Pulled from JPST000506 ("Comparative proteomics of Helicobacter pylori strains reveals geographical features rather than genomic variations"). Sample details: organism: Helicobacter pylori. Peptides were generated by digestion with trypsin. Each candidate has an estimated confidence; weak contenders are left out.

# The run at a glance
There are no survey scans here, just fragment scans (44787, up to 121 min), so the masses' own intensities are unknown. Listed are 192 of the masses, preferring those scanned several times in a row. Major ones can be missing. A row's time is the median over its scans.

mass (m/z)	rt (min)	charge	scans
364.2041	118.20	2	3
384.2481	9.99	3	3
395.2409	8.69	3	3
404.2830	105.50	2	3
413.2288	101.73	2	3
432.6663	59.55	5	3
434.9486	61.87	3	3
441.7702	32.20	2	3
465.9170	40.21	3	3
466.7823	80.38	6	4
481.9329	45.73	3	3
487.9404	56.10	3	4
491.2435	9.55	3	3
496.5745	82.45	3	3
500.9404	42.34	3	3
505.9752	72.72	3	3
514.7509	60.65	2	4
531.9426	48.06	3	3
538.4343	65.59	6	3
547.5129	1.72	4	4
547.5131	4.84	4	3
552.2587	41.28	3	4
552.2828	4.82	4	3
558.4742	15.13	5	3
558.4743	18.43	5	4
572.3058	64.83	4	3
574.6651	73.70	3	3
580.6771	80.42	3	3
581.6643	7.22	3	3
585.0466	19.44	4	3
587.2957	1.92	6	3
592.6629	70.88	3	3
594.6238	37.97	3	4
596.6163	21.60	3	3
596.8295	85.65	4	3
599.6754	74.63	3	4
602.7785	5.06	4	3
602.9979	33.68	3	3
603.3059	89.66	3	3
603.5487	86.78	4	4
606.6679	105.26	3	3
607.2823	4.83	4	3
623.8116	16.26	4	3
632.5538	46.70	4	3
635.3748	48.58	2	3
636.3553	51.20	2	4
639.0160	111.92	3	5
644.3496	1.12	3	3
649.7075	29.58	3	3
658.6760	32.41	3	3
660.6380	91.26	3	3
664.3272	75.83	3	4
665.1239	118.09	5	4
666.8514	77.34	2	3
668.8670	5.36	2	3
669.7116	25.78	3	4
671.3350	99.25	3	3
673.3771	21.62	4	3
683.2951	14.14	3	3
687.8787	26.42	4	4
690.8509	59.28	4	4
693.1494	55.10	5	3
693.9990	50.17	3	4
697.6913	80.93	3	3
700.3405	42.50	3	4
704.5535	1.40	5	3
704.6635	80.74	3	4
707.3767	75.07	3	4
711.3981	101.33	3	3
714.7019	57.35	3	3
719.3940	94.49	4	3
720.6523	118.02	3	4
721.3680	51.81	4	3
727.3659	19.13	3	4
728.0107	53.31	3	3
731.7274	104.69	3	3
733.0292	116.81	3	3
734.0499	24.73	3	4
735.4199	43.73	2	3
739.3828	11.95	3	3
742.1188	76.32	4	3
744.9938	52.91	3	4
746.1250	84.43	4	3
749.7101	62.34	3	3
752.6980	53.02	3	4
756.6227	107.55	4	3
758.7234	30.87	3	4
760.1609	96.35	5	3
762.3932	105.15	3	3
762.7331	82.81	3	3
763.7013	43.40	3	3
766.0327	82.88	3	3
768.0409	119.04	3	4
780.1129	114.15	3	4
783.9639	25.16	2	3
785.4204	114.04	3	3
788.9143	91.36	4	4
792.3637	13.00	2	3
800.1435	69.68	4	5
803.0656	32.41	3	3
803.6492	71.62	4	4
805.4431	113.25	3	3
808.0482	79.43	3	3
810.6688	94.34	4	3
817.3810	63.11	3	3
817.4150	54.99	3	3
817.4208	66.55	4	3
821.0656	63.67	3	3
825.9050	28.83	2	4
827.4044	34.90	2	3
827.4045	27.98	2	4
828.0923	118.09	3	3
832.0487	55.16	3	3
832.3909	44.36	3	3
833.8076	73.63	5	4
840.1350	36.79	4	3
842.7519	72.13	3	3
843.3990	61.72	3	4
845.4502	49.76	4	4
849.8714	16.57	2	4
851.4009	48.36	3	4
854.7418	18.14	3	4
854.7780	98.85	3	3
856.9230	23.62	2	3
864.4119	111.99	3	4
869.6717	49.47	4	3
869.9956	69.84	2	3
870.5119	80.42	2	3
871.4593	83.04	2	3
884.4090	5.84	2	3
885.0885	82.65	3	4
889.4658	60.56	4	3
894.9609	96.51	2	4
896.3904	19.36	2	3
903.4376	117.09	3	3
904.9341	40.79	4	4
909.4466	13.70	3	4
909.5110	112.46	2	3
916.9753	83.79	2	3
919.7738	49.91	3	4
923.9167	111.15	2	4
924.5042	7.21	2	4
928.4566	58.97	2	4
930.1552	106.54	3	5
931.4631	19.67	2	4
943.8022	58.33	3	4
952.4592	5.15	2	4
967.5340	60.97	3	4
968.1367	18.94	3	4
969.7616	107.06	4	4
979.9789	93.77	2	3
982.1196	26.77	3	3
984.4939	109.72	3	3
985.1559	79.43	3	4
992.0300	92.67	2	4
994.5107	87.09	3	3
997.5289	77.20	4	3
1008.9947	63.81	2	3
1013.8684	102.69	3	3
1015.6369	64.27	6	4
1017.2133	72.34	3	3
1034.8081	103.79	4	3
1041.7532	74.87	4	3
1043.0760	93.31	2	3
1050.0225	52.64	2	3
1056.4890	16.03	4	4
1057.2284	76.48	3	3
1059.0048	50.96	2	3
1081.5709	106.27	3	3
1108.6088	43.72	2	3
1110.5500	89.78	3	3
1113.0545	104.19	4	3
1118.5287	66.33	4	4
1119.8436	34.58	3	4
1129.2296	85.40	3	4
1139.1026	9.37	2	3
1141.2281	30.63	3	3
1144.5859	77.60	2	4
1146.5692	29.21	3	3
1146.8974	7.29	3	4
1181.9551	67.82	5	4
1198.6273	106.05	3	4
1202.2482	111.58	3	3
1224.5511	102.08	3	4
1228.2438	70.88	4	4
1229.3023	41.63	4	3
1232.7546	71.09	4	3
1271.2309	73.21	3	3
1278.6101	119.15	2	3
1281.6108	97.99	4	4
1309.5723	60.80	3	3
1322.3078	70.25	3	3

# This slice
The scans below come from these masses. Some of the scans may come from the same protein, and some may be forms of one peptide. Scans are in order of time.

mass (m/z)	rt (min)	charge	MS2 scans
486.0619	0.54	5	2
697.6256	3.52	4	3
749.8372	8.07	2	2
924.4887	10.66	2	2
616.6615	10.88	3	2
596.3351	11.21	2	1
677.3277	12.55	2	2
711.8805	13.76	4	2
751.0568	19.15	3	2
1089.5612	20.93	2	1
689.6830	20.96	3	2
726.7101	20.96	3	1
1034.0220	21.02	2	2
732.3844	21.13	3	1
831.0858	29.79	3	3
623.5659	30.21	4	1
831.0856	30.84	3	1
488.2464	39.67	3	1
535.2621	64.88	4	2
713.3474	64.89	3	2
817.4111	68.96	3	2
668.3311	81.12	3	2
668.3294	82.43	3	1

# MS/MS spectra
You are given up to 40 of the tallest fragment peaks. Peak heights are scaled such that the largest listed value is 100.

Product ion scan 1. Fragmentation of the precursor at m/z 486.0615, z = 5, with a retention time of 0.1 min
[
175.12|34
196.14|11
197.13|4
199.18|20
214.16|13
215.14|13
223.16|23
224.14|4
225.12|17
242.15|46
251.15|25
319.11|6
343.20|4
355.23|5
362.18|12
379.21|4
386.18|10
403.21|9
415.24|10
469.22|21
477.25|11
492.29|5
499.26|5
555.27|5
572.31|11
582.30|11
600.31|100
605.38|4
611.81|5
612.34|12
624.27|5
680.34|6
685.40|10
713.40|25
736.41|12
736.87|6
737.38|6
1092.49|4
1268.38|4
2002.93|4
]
Top candidate: TGRGDLLLQIHIEEDEIYRR - high, 90%
Annotation: 175.12 y1, 214.16 int LQ-CO, 223.16 int IH-CO, 242.15 int LQ, 251.15 int IH, 355.23 int LLQ, 379.21 int QIH, 386.18 int GRGD, 469.22 b5-H2O, 477.25 y3-NH3, 492.29 int LQIH, 555.27 y8(2+), 572.31 a6, 582.30 b6-H2O, 600.31 b6, 611.81 y9(2+), 680.34 y10(2+), 685.40 a7, 713.40 b7, 736.41 y5, 736.87 y11(2+), 737.38 y11(2+) isotope, 1092.49 y8-NH3

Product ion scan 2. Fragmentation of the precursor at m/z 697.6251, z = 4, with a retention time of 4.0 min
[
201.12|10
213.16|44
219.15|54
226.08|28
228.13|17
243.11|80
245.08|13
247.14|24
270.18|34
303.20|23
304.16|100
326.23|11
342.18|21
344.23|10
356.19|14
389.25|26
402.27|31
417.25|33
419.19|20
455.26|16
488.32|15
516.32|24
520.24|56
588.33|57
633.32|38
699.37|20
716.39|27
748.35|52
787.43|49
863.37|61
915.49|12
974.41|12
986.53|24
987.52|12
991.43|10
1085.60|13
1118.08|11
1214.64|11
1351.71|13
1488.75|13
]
Top candidate: VLNQVGLETFVVHHEVAQAQGEVGVK - very high, 99%
Annotation: 213.16 b2, 270.18 int VGL, 303.20 y3, 342.18 int NQV, 356.19 int LNQ, 402.27 y4, 455.26 b4, 588.33 y6, 699.37 y7-NH3, 716.39 y7, 787.43 y8, 915.49 y9, 986.53 y10, 1085.60 y11, 1214.64 y12, 1351.71 y13, 1488.75 y14

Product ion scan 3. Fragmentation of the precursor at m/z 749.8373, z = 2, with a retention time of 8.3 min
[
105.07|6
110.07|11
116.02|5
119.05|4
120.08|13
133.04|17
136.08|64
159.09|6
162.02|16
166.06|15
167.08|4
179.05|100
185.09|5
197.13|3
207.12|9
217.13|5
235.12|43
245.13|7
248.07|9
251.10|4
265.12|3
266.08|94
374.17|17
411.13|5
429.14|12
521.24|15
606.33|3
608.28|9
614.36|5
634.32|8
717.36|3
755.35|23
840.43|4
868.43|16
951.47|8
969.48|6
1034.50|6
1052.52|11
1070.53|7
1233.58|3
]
Top candidate: PHPFEFITTYSC[+57.0215] - very high, 99%
Annotation: 110.07 imm(H), 120.08 imm(F), 133.04 imm(C(cam)), 136.08 imm(Y), 179.05 y1, 207.12 a2, 217.13 int PF-CO, 235.12 b2, 245.13 int PF, 248.07 y2-H2O, 251.10 int YS, 265.12 int TY, 266.08 y2, 374.17 int PFE, 411.13 y3-H2O, 429.14 y3, 521.24 int PFEF, 608.28 b5, 634.32 int PFEFI, 755.35 b6, 868.43 b7, 951.47 b8-H2O, 969.48 b8, 1052.52 b9-H2O, 1070.53 b9, 1233.58 b10

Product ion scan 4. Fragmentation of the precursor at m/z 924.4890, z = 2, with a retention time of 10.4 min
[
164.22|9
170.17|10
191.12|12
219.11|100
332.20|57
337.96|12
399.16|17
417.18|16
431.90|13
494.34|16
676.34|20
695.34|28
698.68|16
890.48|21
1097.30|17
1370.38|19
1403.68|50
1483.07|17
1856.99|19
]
Top candidate: FALIGGDGQVTLGNC[+57.0215]VVK - high, 90%
Annotation: 191.12 a2, 219.11 b2, 332.20 b3, 676.34 y6, 890.48 y8, 1403.68 y14

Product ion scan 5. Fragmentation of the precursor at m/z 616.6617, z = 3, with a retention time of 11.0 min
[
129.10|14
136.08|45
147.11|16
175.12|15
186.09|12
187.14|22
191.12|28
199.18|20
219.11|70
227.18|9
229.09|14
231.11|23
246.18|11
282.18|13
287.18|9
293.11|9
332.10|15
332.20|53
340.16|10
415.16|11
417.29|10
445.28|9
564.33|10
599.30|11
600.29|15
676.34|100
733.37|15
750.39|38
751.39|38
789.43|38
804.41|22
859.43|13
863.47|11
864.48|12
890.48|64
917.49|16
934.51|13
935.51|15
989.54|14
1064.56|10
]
The same neutral mass as scan 4, at another charge. The peaks in common include scan 4's b2, b3, y6 and y8.
Top candidate: FALIGGDGQVTLGNC[+57.0215]VVK - very high, 99%
Annotation: 129.10 y1-H2O, 147.11 y1, 186.09 int GQ, 191.12 a2, 199.18 int LI-CO, 219.11 b2, 227.18 int LI, 246.18 y2, 332.10 int GNC[+57.0215], 332.20 b3, 417.29 a4, 445.28 b4, 676.34 y6, 789.43 y7, 859.43 b9, 890.48 y8, 989.54 y9

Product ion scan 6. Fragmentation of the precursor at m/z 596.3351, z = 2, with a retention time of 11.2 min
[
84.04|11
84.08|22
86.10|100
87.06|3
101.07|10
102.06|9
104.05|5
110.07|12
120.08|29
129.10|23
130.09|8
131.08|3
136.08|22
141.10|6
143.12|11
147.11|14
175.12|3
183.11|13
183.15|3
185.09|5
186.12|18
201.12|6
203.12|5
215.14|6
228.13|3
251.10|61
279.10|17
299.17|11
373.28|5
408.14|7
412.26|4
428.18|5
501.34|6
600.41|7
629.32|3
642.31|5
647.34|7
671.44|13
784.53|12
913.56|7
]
Top candidate: DYELAVQILK - very high, 99%
Annotation: 84.04 imm(E-H2O), 84.08 imm(K-NH3), 86.10 imm(L/I), 101.07 imm(Q), 102.06 imm(E), 129.10 y1-H2O, 130.09 y1-NH3, 136.08 imm(Y), 147.11 y1, 228.13 int VQ, 251.10 a2, 279.10 b2, 299.17 int AVQ, 373.28 y3, 408.14 b3, 501.34 y4, 600.41 y5, 671.44 y6, 784.53 y7, 913.56 y8

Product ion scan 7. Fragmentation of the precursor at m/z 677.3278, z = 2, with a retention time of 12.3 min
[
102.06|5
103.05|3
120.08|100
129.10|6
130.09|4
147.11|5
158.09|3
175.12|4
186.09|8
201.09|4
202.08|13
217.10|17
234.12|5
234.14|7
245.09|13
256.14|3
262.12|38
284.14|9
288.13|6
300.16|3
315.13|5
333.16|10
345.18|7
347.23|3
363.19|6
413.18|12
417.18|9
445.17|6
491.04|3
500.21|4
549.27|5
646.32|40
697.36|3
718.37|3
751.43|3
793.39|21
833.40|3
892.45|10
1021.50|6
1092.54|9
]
Top candidate: FNAEVFPWESK - very high, 99%
Annotation: 102.06 imm(E), 120.08 imm(F), 129.10 y1-H2O, 130.09 y1-NH3, 147.11 y1, 158.09 int NA-CO, 186.09 int NA, 201.09 int AE, 234.12 a2, 234.14 y2, 245.09 b2-NH3, 256.14 int PW-CO, 262.12 b2, 284.14 int PW, 300.16 int AEV, 315.13 int NAE, 333.16 b3, 345.18 y3-H2O, 363.19 y3, 413.18 int PWE, 445.17 b4-NH3, 500.21 int PWES, 549.27 y4, 646.32 y5, 793.39 y6, 892.45 y7, 1021.50 y8, 1092.54 y9

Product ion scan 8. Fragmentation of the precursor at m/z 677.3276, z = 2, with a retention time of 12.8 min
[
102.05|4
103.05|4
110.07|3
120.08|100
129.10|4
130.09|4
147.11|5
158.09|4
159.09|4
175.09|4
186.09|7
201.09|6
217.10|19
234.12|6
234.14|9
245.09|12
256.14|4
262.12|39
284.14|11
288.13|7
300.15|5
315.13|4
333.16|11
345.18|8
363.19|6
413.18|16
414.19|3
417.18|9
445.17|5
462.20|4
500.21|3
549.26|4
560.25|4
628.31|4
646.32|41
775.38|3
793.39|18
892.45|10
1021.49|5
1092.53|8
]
The same precursor as scan 7. Recurring here: that scan's y2, y3, y4, y5, y6, y7, y8 and y9.
Top candidate: FNAEVFPWESK - very high, 99%
Annotation: 102.05 imm(E), 120.08 imm(F), 129.10 y1-H2O, 130.09 y1-NH3, 147.11 y1, 158.09 int NA-CO, 159.09 imm(W), 186.09 int NA, 201.09 int AE, 234.12 a2, 234.14 y2, 245.09 b2-NH3, 256.14 int PW-CO, 262.12 b2, 284.14 int PW, 300.15 int AEV, 315.13 int NAE, 333.16 b3, 345.18 y3-H2O, 363.19 y3, 413.18 int PWE, 445.17 b4-NH3, 462.20 b4, 500.21 int PWES, 549.26 y4, 560.25 int FPWE, 628.31 y5-H2O, 646.32 y5, 775.38 y6-H2O, 793.39 y6, 892.45 y7, 1021.49 y8, 1092.53 y9

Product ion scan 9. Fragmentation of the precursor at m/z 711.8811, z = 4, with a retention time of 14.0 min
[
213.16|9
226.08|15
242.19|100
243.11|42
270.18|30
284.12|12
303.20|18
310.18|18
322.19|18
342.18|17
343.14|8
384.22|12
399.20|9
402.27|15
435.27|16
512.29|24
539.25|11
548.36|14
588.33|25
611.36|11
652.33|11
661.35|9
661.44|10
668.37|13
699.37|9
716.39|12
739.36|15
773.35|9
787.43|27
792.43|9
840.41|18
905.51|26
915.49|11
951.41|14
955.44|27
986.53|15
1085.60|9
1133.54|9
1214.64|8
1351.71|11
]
Compared with scan 2, this peptide measures about 57.02 Da heavier. The peaks in common include scan 2's y6, y7, y8, y9, y10, y11, y12 and y13. Moved by the same mass: that scan's b2 to 270.18, b4 to 512.29.
Top candidate: [+57.0215]-VLNQVGLETFVVHHEVAQAQGEVGVK - moderate, 75%
Annotation: 242.19 a2, 243.11 int NQ, 270.18 b2, 303.20 y3, 342.18 int NQV, 384.22 b3, 399.20 int NQVG, 402.27 y4, 512.29 b4, 588.33 y6, 611.36 b5, 668.37 b6, 699.37 y7-NH3, 716.39 y7, 787.43 y8, 915.49 y9, 986.53 y10, 1085.60 y11, 1214.64 y12, 1351.71 y13

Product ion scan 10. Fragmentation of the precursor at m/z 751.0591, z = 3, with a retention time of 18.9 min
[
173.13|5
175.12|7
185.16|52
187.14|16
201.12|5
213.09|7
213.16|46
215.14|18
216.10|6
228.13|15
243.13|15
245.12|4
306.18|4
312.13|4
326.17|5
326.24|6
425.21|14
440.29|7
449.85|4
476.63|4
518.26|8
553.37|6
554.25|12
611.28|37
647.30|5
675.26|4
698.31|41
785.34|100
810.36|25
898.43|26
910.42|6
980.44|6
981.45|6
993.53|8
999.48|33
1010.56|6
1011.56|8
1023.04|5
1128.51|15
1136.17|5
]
Top candidate: LVLNLQNSQLETLSSGEYSR - very high, 99%
Annotation: 173.13 int LS-CO, 175.12 y1, 185.16 a2, 187.14 int TL-CO, 201.12 int LS, 213.16 b2, 215.14 int TL, 216.10 int SQ, 228.13 int LN, 243.13 int LE, 245.12 y2-NH3, 326.24 b3, 425.21 y3, 440.29 b4, 553.37 b5, 554.25 y4, 611.28 y5, 698.31 y6, 785.34 y7, 898.43 y8, 981.45 y9-H2O, 993.53 b9-NH3, 999.48 y9, 1010.56 b9, 1128.51 y10

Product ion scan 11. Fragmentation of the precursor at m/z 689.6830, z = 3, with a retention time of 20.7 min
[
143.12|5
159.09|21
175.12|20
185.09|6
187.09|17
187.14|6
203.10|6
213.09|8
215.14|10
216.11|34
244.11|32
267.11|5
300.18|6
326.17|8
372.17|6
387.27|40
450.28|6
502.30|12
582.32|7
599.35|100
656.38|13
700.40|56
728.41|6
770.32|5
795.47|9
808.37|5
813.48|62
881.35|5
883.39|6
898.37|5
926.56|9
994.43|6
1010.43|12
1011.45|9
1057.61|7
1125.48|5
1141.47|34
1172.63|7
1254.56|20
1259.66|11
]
Top candidate: GWQGIEHSDMILTPDLVR - very high, 99%
Annotation: 159.09 imm(W), 175.12 y1, 185.09 int PD-CO, 187.14 int LT-CO, 213.09 int PD, 215.14 int LT, 216.11 a2, 244.11 b2, 267.11 int EH, 300.18 y5(2+), 326.17 int PDL, 372.17 b3, 387.27 y3, 502.30 y4, 582.32 y5-NH3, 599.35 y5, 700.40 y6, 795.47 y7-H2O, 808.37 b7, 813.48 y7, 926.56 y8, 1010.43 b9, 1057.61 y9, 1141.47 b10, 1172.63 y10, 1254.56 b11, 1259.66 y11

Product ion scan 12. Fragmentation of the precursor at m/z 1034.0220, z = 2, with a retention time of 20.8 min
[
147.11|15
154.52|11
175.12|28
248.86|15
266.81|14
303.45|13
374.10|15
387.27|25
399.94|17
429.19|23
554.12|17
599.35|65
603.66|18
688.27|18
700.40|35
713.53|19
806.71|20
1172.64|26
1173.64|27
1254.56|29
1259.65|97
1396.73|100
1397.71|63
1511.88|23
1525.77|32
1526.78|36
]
The same neutral mass as scan 11, in a different charge state and at about the same time. Shared peaks include that scan's b11, y1, y3, y5, y6, y10 and y11.
Top candidate: GWQGIEHSDMILTPDLVR - very high, 99%
Annotation: 175.12 y1, 387.27 y3, 429.19 b4, 599.35 y5, 700.40 y6, 1172.64 y10, 1173.64 y10 isotope, 1254.56 b11, 1259.65 y11, 1396.73 y12, 1525.77 y13, 1526.78 y13 isotope

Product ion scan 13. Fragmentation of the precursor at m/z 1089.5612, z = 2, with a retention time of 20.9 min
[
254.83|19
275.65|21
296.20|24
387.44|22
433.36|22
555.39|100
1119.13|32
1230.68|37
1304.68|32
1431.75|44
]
Top candidate: MTNSSLLSITSMNNEPVVIK - low, 60%
Annotation: 296.20 int PVV, 555.39 y5, 1431.75 y13

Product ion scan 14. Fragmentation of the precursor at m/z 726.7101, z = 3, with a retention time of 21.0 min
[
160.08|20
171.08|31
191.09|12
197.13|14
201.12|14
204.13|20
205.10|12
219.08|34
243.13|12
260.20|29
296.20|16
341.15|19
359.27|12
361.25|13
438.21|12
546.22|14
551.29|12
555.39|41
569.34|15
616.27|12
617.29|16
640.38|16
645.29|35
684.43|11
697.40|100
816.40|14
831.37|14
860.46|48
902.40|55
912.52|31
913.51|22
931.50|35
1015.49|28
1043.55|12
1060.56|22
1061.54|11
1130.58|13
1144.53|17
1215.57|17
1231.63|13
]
Top candidate: MTNSSLLSITSMNNEPVVIK - high, 90%
Annotation: 205.10 a2, 260.20 y2, 296.20 int PVV, 341.15 int NEP, 359.27 y3, 555.39 y5, 616.27 b6-H2O, 684.43 y6, 816.40 b8-H2O, 912.52 y8, 1043.55 y9, 1130.58 y10, 1231.63 y11

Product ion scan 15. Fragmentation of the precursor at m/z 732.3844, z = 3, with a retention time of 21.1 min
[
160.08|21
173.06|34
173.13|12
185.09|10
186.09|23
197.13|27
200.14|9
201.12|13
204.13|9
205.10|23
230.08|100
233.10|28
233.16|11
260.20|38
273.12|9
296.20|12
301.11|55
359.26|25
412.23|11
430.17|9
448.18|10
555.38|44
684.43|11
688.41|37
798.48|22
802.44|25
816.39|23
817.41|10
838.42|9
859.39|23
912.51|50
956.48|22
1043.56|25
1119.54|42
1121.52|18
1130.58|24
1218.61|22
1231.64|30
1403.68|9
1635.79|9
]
Top candidate: M[+15.9949]TNSSLLSITSMNNEPVVIK at M+1 - high, 85%
Annotation: 185.09 b2-CH4SO, 260.20 y2, 296.20 int PVV, 359.26 y3, 555.38 y5, 684.43 y6, 798.48 y7, 912.51 y8, 1043.56 y9, 1130.58 y10, 1231.64 y11

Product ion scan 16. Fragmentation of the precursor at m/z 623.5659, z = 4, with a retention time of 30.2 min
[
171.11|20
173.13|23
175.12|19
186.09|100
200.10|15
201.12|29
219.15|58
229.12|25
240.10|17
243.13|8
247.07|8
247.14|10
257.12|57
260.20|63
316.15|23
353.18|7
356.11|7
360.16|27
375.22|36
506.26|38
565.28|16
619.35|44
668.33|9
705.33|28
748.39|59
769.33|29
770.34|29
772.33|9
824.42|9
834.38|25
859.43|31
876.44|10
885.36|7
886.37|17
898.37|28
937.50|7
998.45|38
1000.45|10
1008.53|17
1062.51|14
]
Top candidate: NATLSLTMSPSVNLDAQELMDIK - high, 90%
Annotation: 186.09 b2, 260.20 y2, 360.16 int LMD, 375.22 y3, 506.26 y4, 619.35 y5, 748.39 y6, 859.43 y7-NH3, 876.44 y7, 1062.51 y9

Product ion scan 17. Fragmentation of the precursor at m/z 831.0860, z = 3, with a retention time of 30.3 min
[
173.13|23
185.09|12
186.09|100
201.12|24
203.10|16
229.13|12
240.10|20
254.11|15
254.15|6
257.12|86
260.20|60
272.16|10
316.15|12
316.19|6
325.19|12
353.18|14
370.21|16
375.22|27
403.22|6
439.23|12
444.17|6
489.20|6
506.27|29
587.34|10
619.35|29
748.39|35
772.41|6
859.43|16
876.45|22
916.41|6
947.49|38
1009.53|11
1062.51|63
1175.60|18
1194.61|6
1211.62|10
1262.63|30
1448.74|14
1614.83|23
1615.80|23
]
Same neutral mass as scan 16, in a different charge state and at about the same time. Recurring here: scan 16's b2, y2, y3, y4, y5, y6, y7 and y9.
Top candidate: NATLSLTMSPSVNLDAQELMDIK - high, 90%
Annotation: 173.13 int LS-CO, 185.09 int SP, 186.09 b2, 201.12 int LS, 260.20 y2, 375.22 y3, 444.17 int DAQE, 489.20 int ELMD, 506.27 y4, 619.35 y5, 748.39 y6, 859.43 y7-NH3, 876.45 y7, 947.49 y8, 1062.51 y9, 1175.60 y10, 1615.80 b16

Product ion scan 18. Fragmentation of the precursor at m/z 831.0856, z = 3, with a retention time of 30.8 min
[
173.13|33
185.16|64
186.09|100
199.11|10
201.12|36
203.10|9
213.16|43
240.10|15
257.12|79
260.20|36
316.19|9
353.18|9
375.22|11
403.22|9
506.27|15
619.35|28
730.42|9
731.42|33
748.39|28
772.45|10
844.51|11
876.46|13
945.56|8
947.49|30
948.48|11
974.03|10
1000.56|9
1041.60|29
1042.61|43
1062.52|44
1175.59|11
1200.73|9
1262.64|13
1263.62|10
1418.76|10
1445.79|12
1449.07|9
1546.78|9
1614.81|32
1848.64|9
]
The same neutral mass as scan 16, in a different charge state. The peaks in common include that scan's b2, y2, y3, y4, y5, y6, y7 and y9.
Top candidate: NATLSLTMSPSVNLDAQELMDIK - high, 90%
Annotation: 186.09 b2, 260.20 y2, 375.22 y3, 506.27 y4, 619.35 y5, 748.39 y6, 876.46 y7, 947.49 y8, 1062.52 y9, 1175.59 y10

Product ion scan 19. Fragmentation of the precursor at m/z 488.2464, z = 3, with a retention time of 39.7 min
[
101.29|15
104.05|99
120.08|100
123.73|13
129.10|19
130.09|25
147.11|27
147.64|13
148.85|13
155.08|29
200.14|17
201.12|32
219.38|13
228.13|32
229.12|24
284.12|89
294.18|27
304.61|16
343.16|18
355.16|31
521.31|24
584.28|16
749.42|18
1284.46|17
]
Top candidate: IDPGEAMDINLFK - high, 90%
Annotation: 104.05 imm(M), 120.08 imm(F), 129.10 y1-H2O, 130.09 y1-NH3, 147.11 y1, 155.08 int PG, 200.14 int IN-CO, 201.12 a2, 228.13 int IN, 229.12 b2, 284.12 int PGE, 294.18 y2, 343.16 int DIN, 355.16 int PGEA, 521.31 y4, 749.42 y6

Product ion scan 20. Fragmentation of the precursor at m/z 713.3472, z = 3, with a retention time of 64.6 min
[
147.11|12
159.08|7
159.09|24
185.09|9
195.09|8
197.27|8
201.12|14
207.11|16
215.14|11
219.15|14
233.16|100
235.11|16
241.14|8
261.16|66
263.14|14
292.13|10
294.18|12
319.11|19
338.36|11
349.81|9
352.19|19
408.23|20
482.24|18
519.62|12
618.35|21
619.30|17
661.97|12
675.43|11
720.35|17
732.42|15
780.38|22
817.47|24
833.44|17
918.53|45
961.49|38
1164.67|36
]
Top candidate: GTWNHIAYSFGALTHGMFK - very high, 99%
Annotation: 147.11 y1, 159.08 b2, 159.09 imm(W), 292.13 int SFG, 294.18 y2, 482.24 y4, 619.30 y5, 720.35 y6, 780.38 b7, 833.44 y7, 961.49 y9

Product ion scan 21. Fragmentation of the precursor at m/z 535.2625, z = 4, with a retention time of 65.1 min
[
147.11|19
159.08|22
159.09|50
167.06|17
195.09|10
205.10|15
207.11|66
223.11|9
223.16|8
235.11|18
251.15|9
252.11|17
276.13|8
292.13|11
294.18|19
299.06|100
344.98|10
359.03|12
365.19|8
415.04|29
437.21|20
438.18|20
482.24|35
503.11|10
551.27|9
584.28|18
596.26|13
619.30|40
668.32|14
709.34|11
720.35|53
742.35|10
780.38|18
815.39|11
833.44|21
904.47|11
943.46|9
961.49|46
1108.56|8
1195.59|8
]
Same neutral mass as scan 20, in a different charge state. Shared peaks include scan 20's b7, y1, y2, y4, y5, y6, y7 and y9.
Top candidate: GTWNHIAYSFGALTHGMFK - very high, 99%
Annotation: 147.11 y1, 159.08 b2, 159.09 imm(W), 195.09 int HG, 205.10 int FG, 207.11 int AY-CO, 223.16 int HI-CO, 235.11 int AY, 251.15 int HI, 252.11 int NH, 276.13 int FGA, 292.13 int SFG, 294.18 y2, 365.19 int NHI, 438.18 int WNH, 482.24 y4, 596.26 b5, 619.30 y5, 709.34 b6, 720.35 y6, 780.38 b7, 833.44 y7, 904.47 y8, 961.49 y9, 1108.56 y10, 1195.59 y11

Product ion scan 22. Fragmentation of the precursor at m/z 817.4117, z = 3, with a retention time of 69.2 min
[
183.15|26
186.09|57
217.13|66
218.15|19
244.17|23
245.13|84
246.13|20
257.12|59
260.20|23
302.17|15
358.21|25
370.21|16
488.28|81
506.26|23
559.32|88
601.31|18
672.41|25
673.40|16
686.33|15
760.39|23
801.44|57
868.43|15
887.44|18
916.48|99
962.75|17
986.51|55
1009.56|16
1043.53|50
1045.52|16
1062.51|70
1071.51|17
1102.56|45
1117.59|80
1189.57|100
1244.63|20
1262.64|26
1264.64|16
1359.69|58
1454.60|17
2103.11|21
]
Top candidate: NAALSLTM[+15.9949]SPSVSLDAQELMDIK - high, 90%
Annotation: 186.09 b2, 257.12 b3, 260.20 y2, 302.17 int SLT, 370.21 b4, 506.26 y4, 887.44 b9-H2O, 1062.51 y9, 1071.51 b11-H2O, 1244.63 y11-H2O, 1262.64 y11

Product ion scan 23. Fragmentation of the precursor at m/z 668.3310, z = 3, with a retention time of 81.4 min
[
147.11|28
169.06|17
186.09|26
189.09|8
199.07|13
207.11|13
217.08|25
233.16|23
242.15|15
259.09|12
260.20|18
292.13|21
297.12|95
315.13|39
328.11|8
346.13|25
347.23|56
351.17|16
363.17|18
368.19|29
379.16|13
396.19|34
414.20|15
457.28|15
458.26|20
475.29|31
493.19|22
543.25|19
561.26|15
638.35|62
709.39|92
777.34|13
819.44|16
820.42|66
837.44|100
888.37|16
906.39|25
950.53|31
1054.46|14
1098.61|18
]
Top candidate: EGQVFSEEFIQAYQSLK - very high, 99%
Annotation: 147.11 y1, 169.06 b2-H2O, 186.09 int GQ, 189.09 int SE-CO, 199.07 int SE-H2O, 217.08 int SE, 242.15 int IQ, 259.09 int EE, 260.20 y2, 292.13 int YQ, 297.12 b3-H2O, 315.13 b3, 328.11 int SEE-H2O, 346.13 int SEE, 347.23 y3, 363.17 int QAY, 379.16 int YQS, 396.19 b4-H2O, 414.20 b4, 457.28 y4-H2O, 458.26 y4-NH3, 475.29 y4, 493.19 int FSEE, 638.35 y5, 709.39 y6, 777.34 b7, 819.44 y7-H2O, 820.42 y7-NH3, 837.44 y7, 888.37 b8-H2O, 906.39 b8, 950.53 y8

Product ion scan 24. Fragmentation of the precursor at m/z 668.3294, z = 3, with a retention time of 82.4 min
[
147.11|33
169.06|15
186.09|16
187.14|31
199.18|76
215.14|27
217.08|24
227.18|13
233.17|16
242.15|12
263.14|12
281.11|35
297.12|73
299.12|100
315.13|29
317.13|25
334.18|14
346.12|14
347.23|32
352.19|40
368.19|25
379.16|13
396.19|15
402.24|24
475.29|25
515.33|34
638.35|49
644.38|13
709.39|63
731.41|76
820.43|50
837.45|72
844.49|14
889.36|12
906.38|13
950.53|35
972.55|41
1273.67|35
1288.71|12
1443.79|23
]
Same precursor as scan 23. The peaks in common include scan 23's b8, y1, y3, y4, y5, y6, y7 and y8.
Top candidate: EGQVFSEEFIQAYQSLK - very high, 99%
Annotation: 147.11 y1, 169.06 b2-H2O, 186.09 int GQ, 217.08 int SE, 242.15 int IQ, 297.12 b3-H2O, 315.13 b3, 334.18 int VFS, 346.12 int SEE, 347.23 y3, 379.16 int YQS, 396.19 b4-H2O, 475.29 y4, 638.35 y5, 709.39 y6, 820.43 y7-NH3, 837.45 y7, 889.36 b8-NH3, 906.38 b8, 950.53 y8

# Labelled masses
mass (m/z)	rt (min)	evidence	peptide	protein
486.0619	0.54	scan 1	TGRGDLLLQIHIEEDEIYRR	a variant or close relative of DnaJ domain-containing protein (A0ABD7CBY8)
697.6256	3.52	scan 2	VLNQVGLETFVVHHEVAQAQGEVGVK	glnA
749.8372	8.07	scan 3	PHPFEFITTYSC[+57.0215]	glnA
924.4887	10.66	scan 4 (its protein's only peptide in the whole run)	FALIGGDGQVTLGNC[+57.0215]VVK	hslV (rests on one peptide)
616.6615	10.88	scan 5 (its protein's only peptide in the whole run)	FALIGGDGQVTLGNC[+57.0215]VVK	hslV (rests on one peptide)
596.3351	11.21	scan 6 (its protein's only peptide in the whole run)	DYELAVQILK	mobA (rests on one peptide)
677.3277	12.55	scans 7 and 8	FNAEVFPWESK	glnA
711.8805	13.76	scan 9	[+57.0215]-VLNQVGLETFVVHHEVAQAQGEVGVK (uncertain)	glnA, if the peptide is right
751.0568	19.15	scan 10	LVLNLQNSQLETLSSGEYSR	DNA repair protein RecN (A0A7K1NZC0)
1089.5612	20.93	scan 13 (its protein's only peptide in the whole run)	MTNSSLLSITSMNNEPVVIK (uncertain)	Uncharacterized protein (A0A7K1NY78), if the peptide is right (rests on one peptide)
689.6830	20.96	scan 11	GWQGIEHSDMILTPDLVR	glnA
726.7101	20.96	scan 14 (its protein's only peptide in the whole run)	MTNSSLLSITSMNNEPVVIK	Uncharacterized protein (A0A7K1NY78) (rests on one peptide)
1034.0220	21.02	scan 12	GWQGIEHSDMILTPDLVR	glnA
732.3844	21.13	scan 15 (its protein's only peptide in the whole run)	M[+15.9949]TNSSLLSITSMNNEPVVIK at M+1	Uncharacterized protein (A0A7K1NY78) (rests on one peptide)
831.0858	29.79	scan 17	NATLSLTMSPSVNLDAQELMDIK	a variant or close relative of rplA
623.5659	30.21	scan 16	NATLSLTMSPSVNLDAQELMDIK	a variant or close relative of rplA
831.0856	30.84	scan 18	NATLSLTMSPSVNLDAQELMDIK	a variant or close relative of rplA
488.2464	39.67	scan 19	IDPGEAMDINLFK	glnA
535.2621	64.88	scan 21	GTWNHIAYSFGALTHGMFK	a variant or close relative of glnA
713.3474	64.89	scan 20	GTWNHIAYSFGALTHGMFK	a variant or close relative of glnA
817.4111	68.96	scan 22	NAALSLTM[+15.9949]SPSVSLDAQELMDIK	rplA
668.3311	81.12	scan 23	EGQVFSEEFIQAYQSLK	a variant or close relative of glnA
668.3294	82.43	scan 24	EGQVFSEEFIQAYQSLK	a variant or close relative of glnA

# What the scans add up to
- Scans 2, 3, 7, 8, 11, 12, 19, 20, 21, 23 and 24: 7 peptides of Glutamine synthetase (glnA, P94845) or of its close relatives. Scan 9 may belong here too.
- Scans 16, 17, 18 and 22: 2 peptides of Large ribosomal subunit protein uL1 (rplA, P56029) or of its close relatives.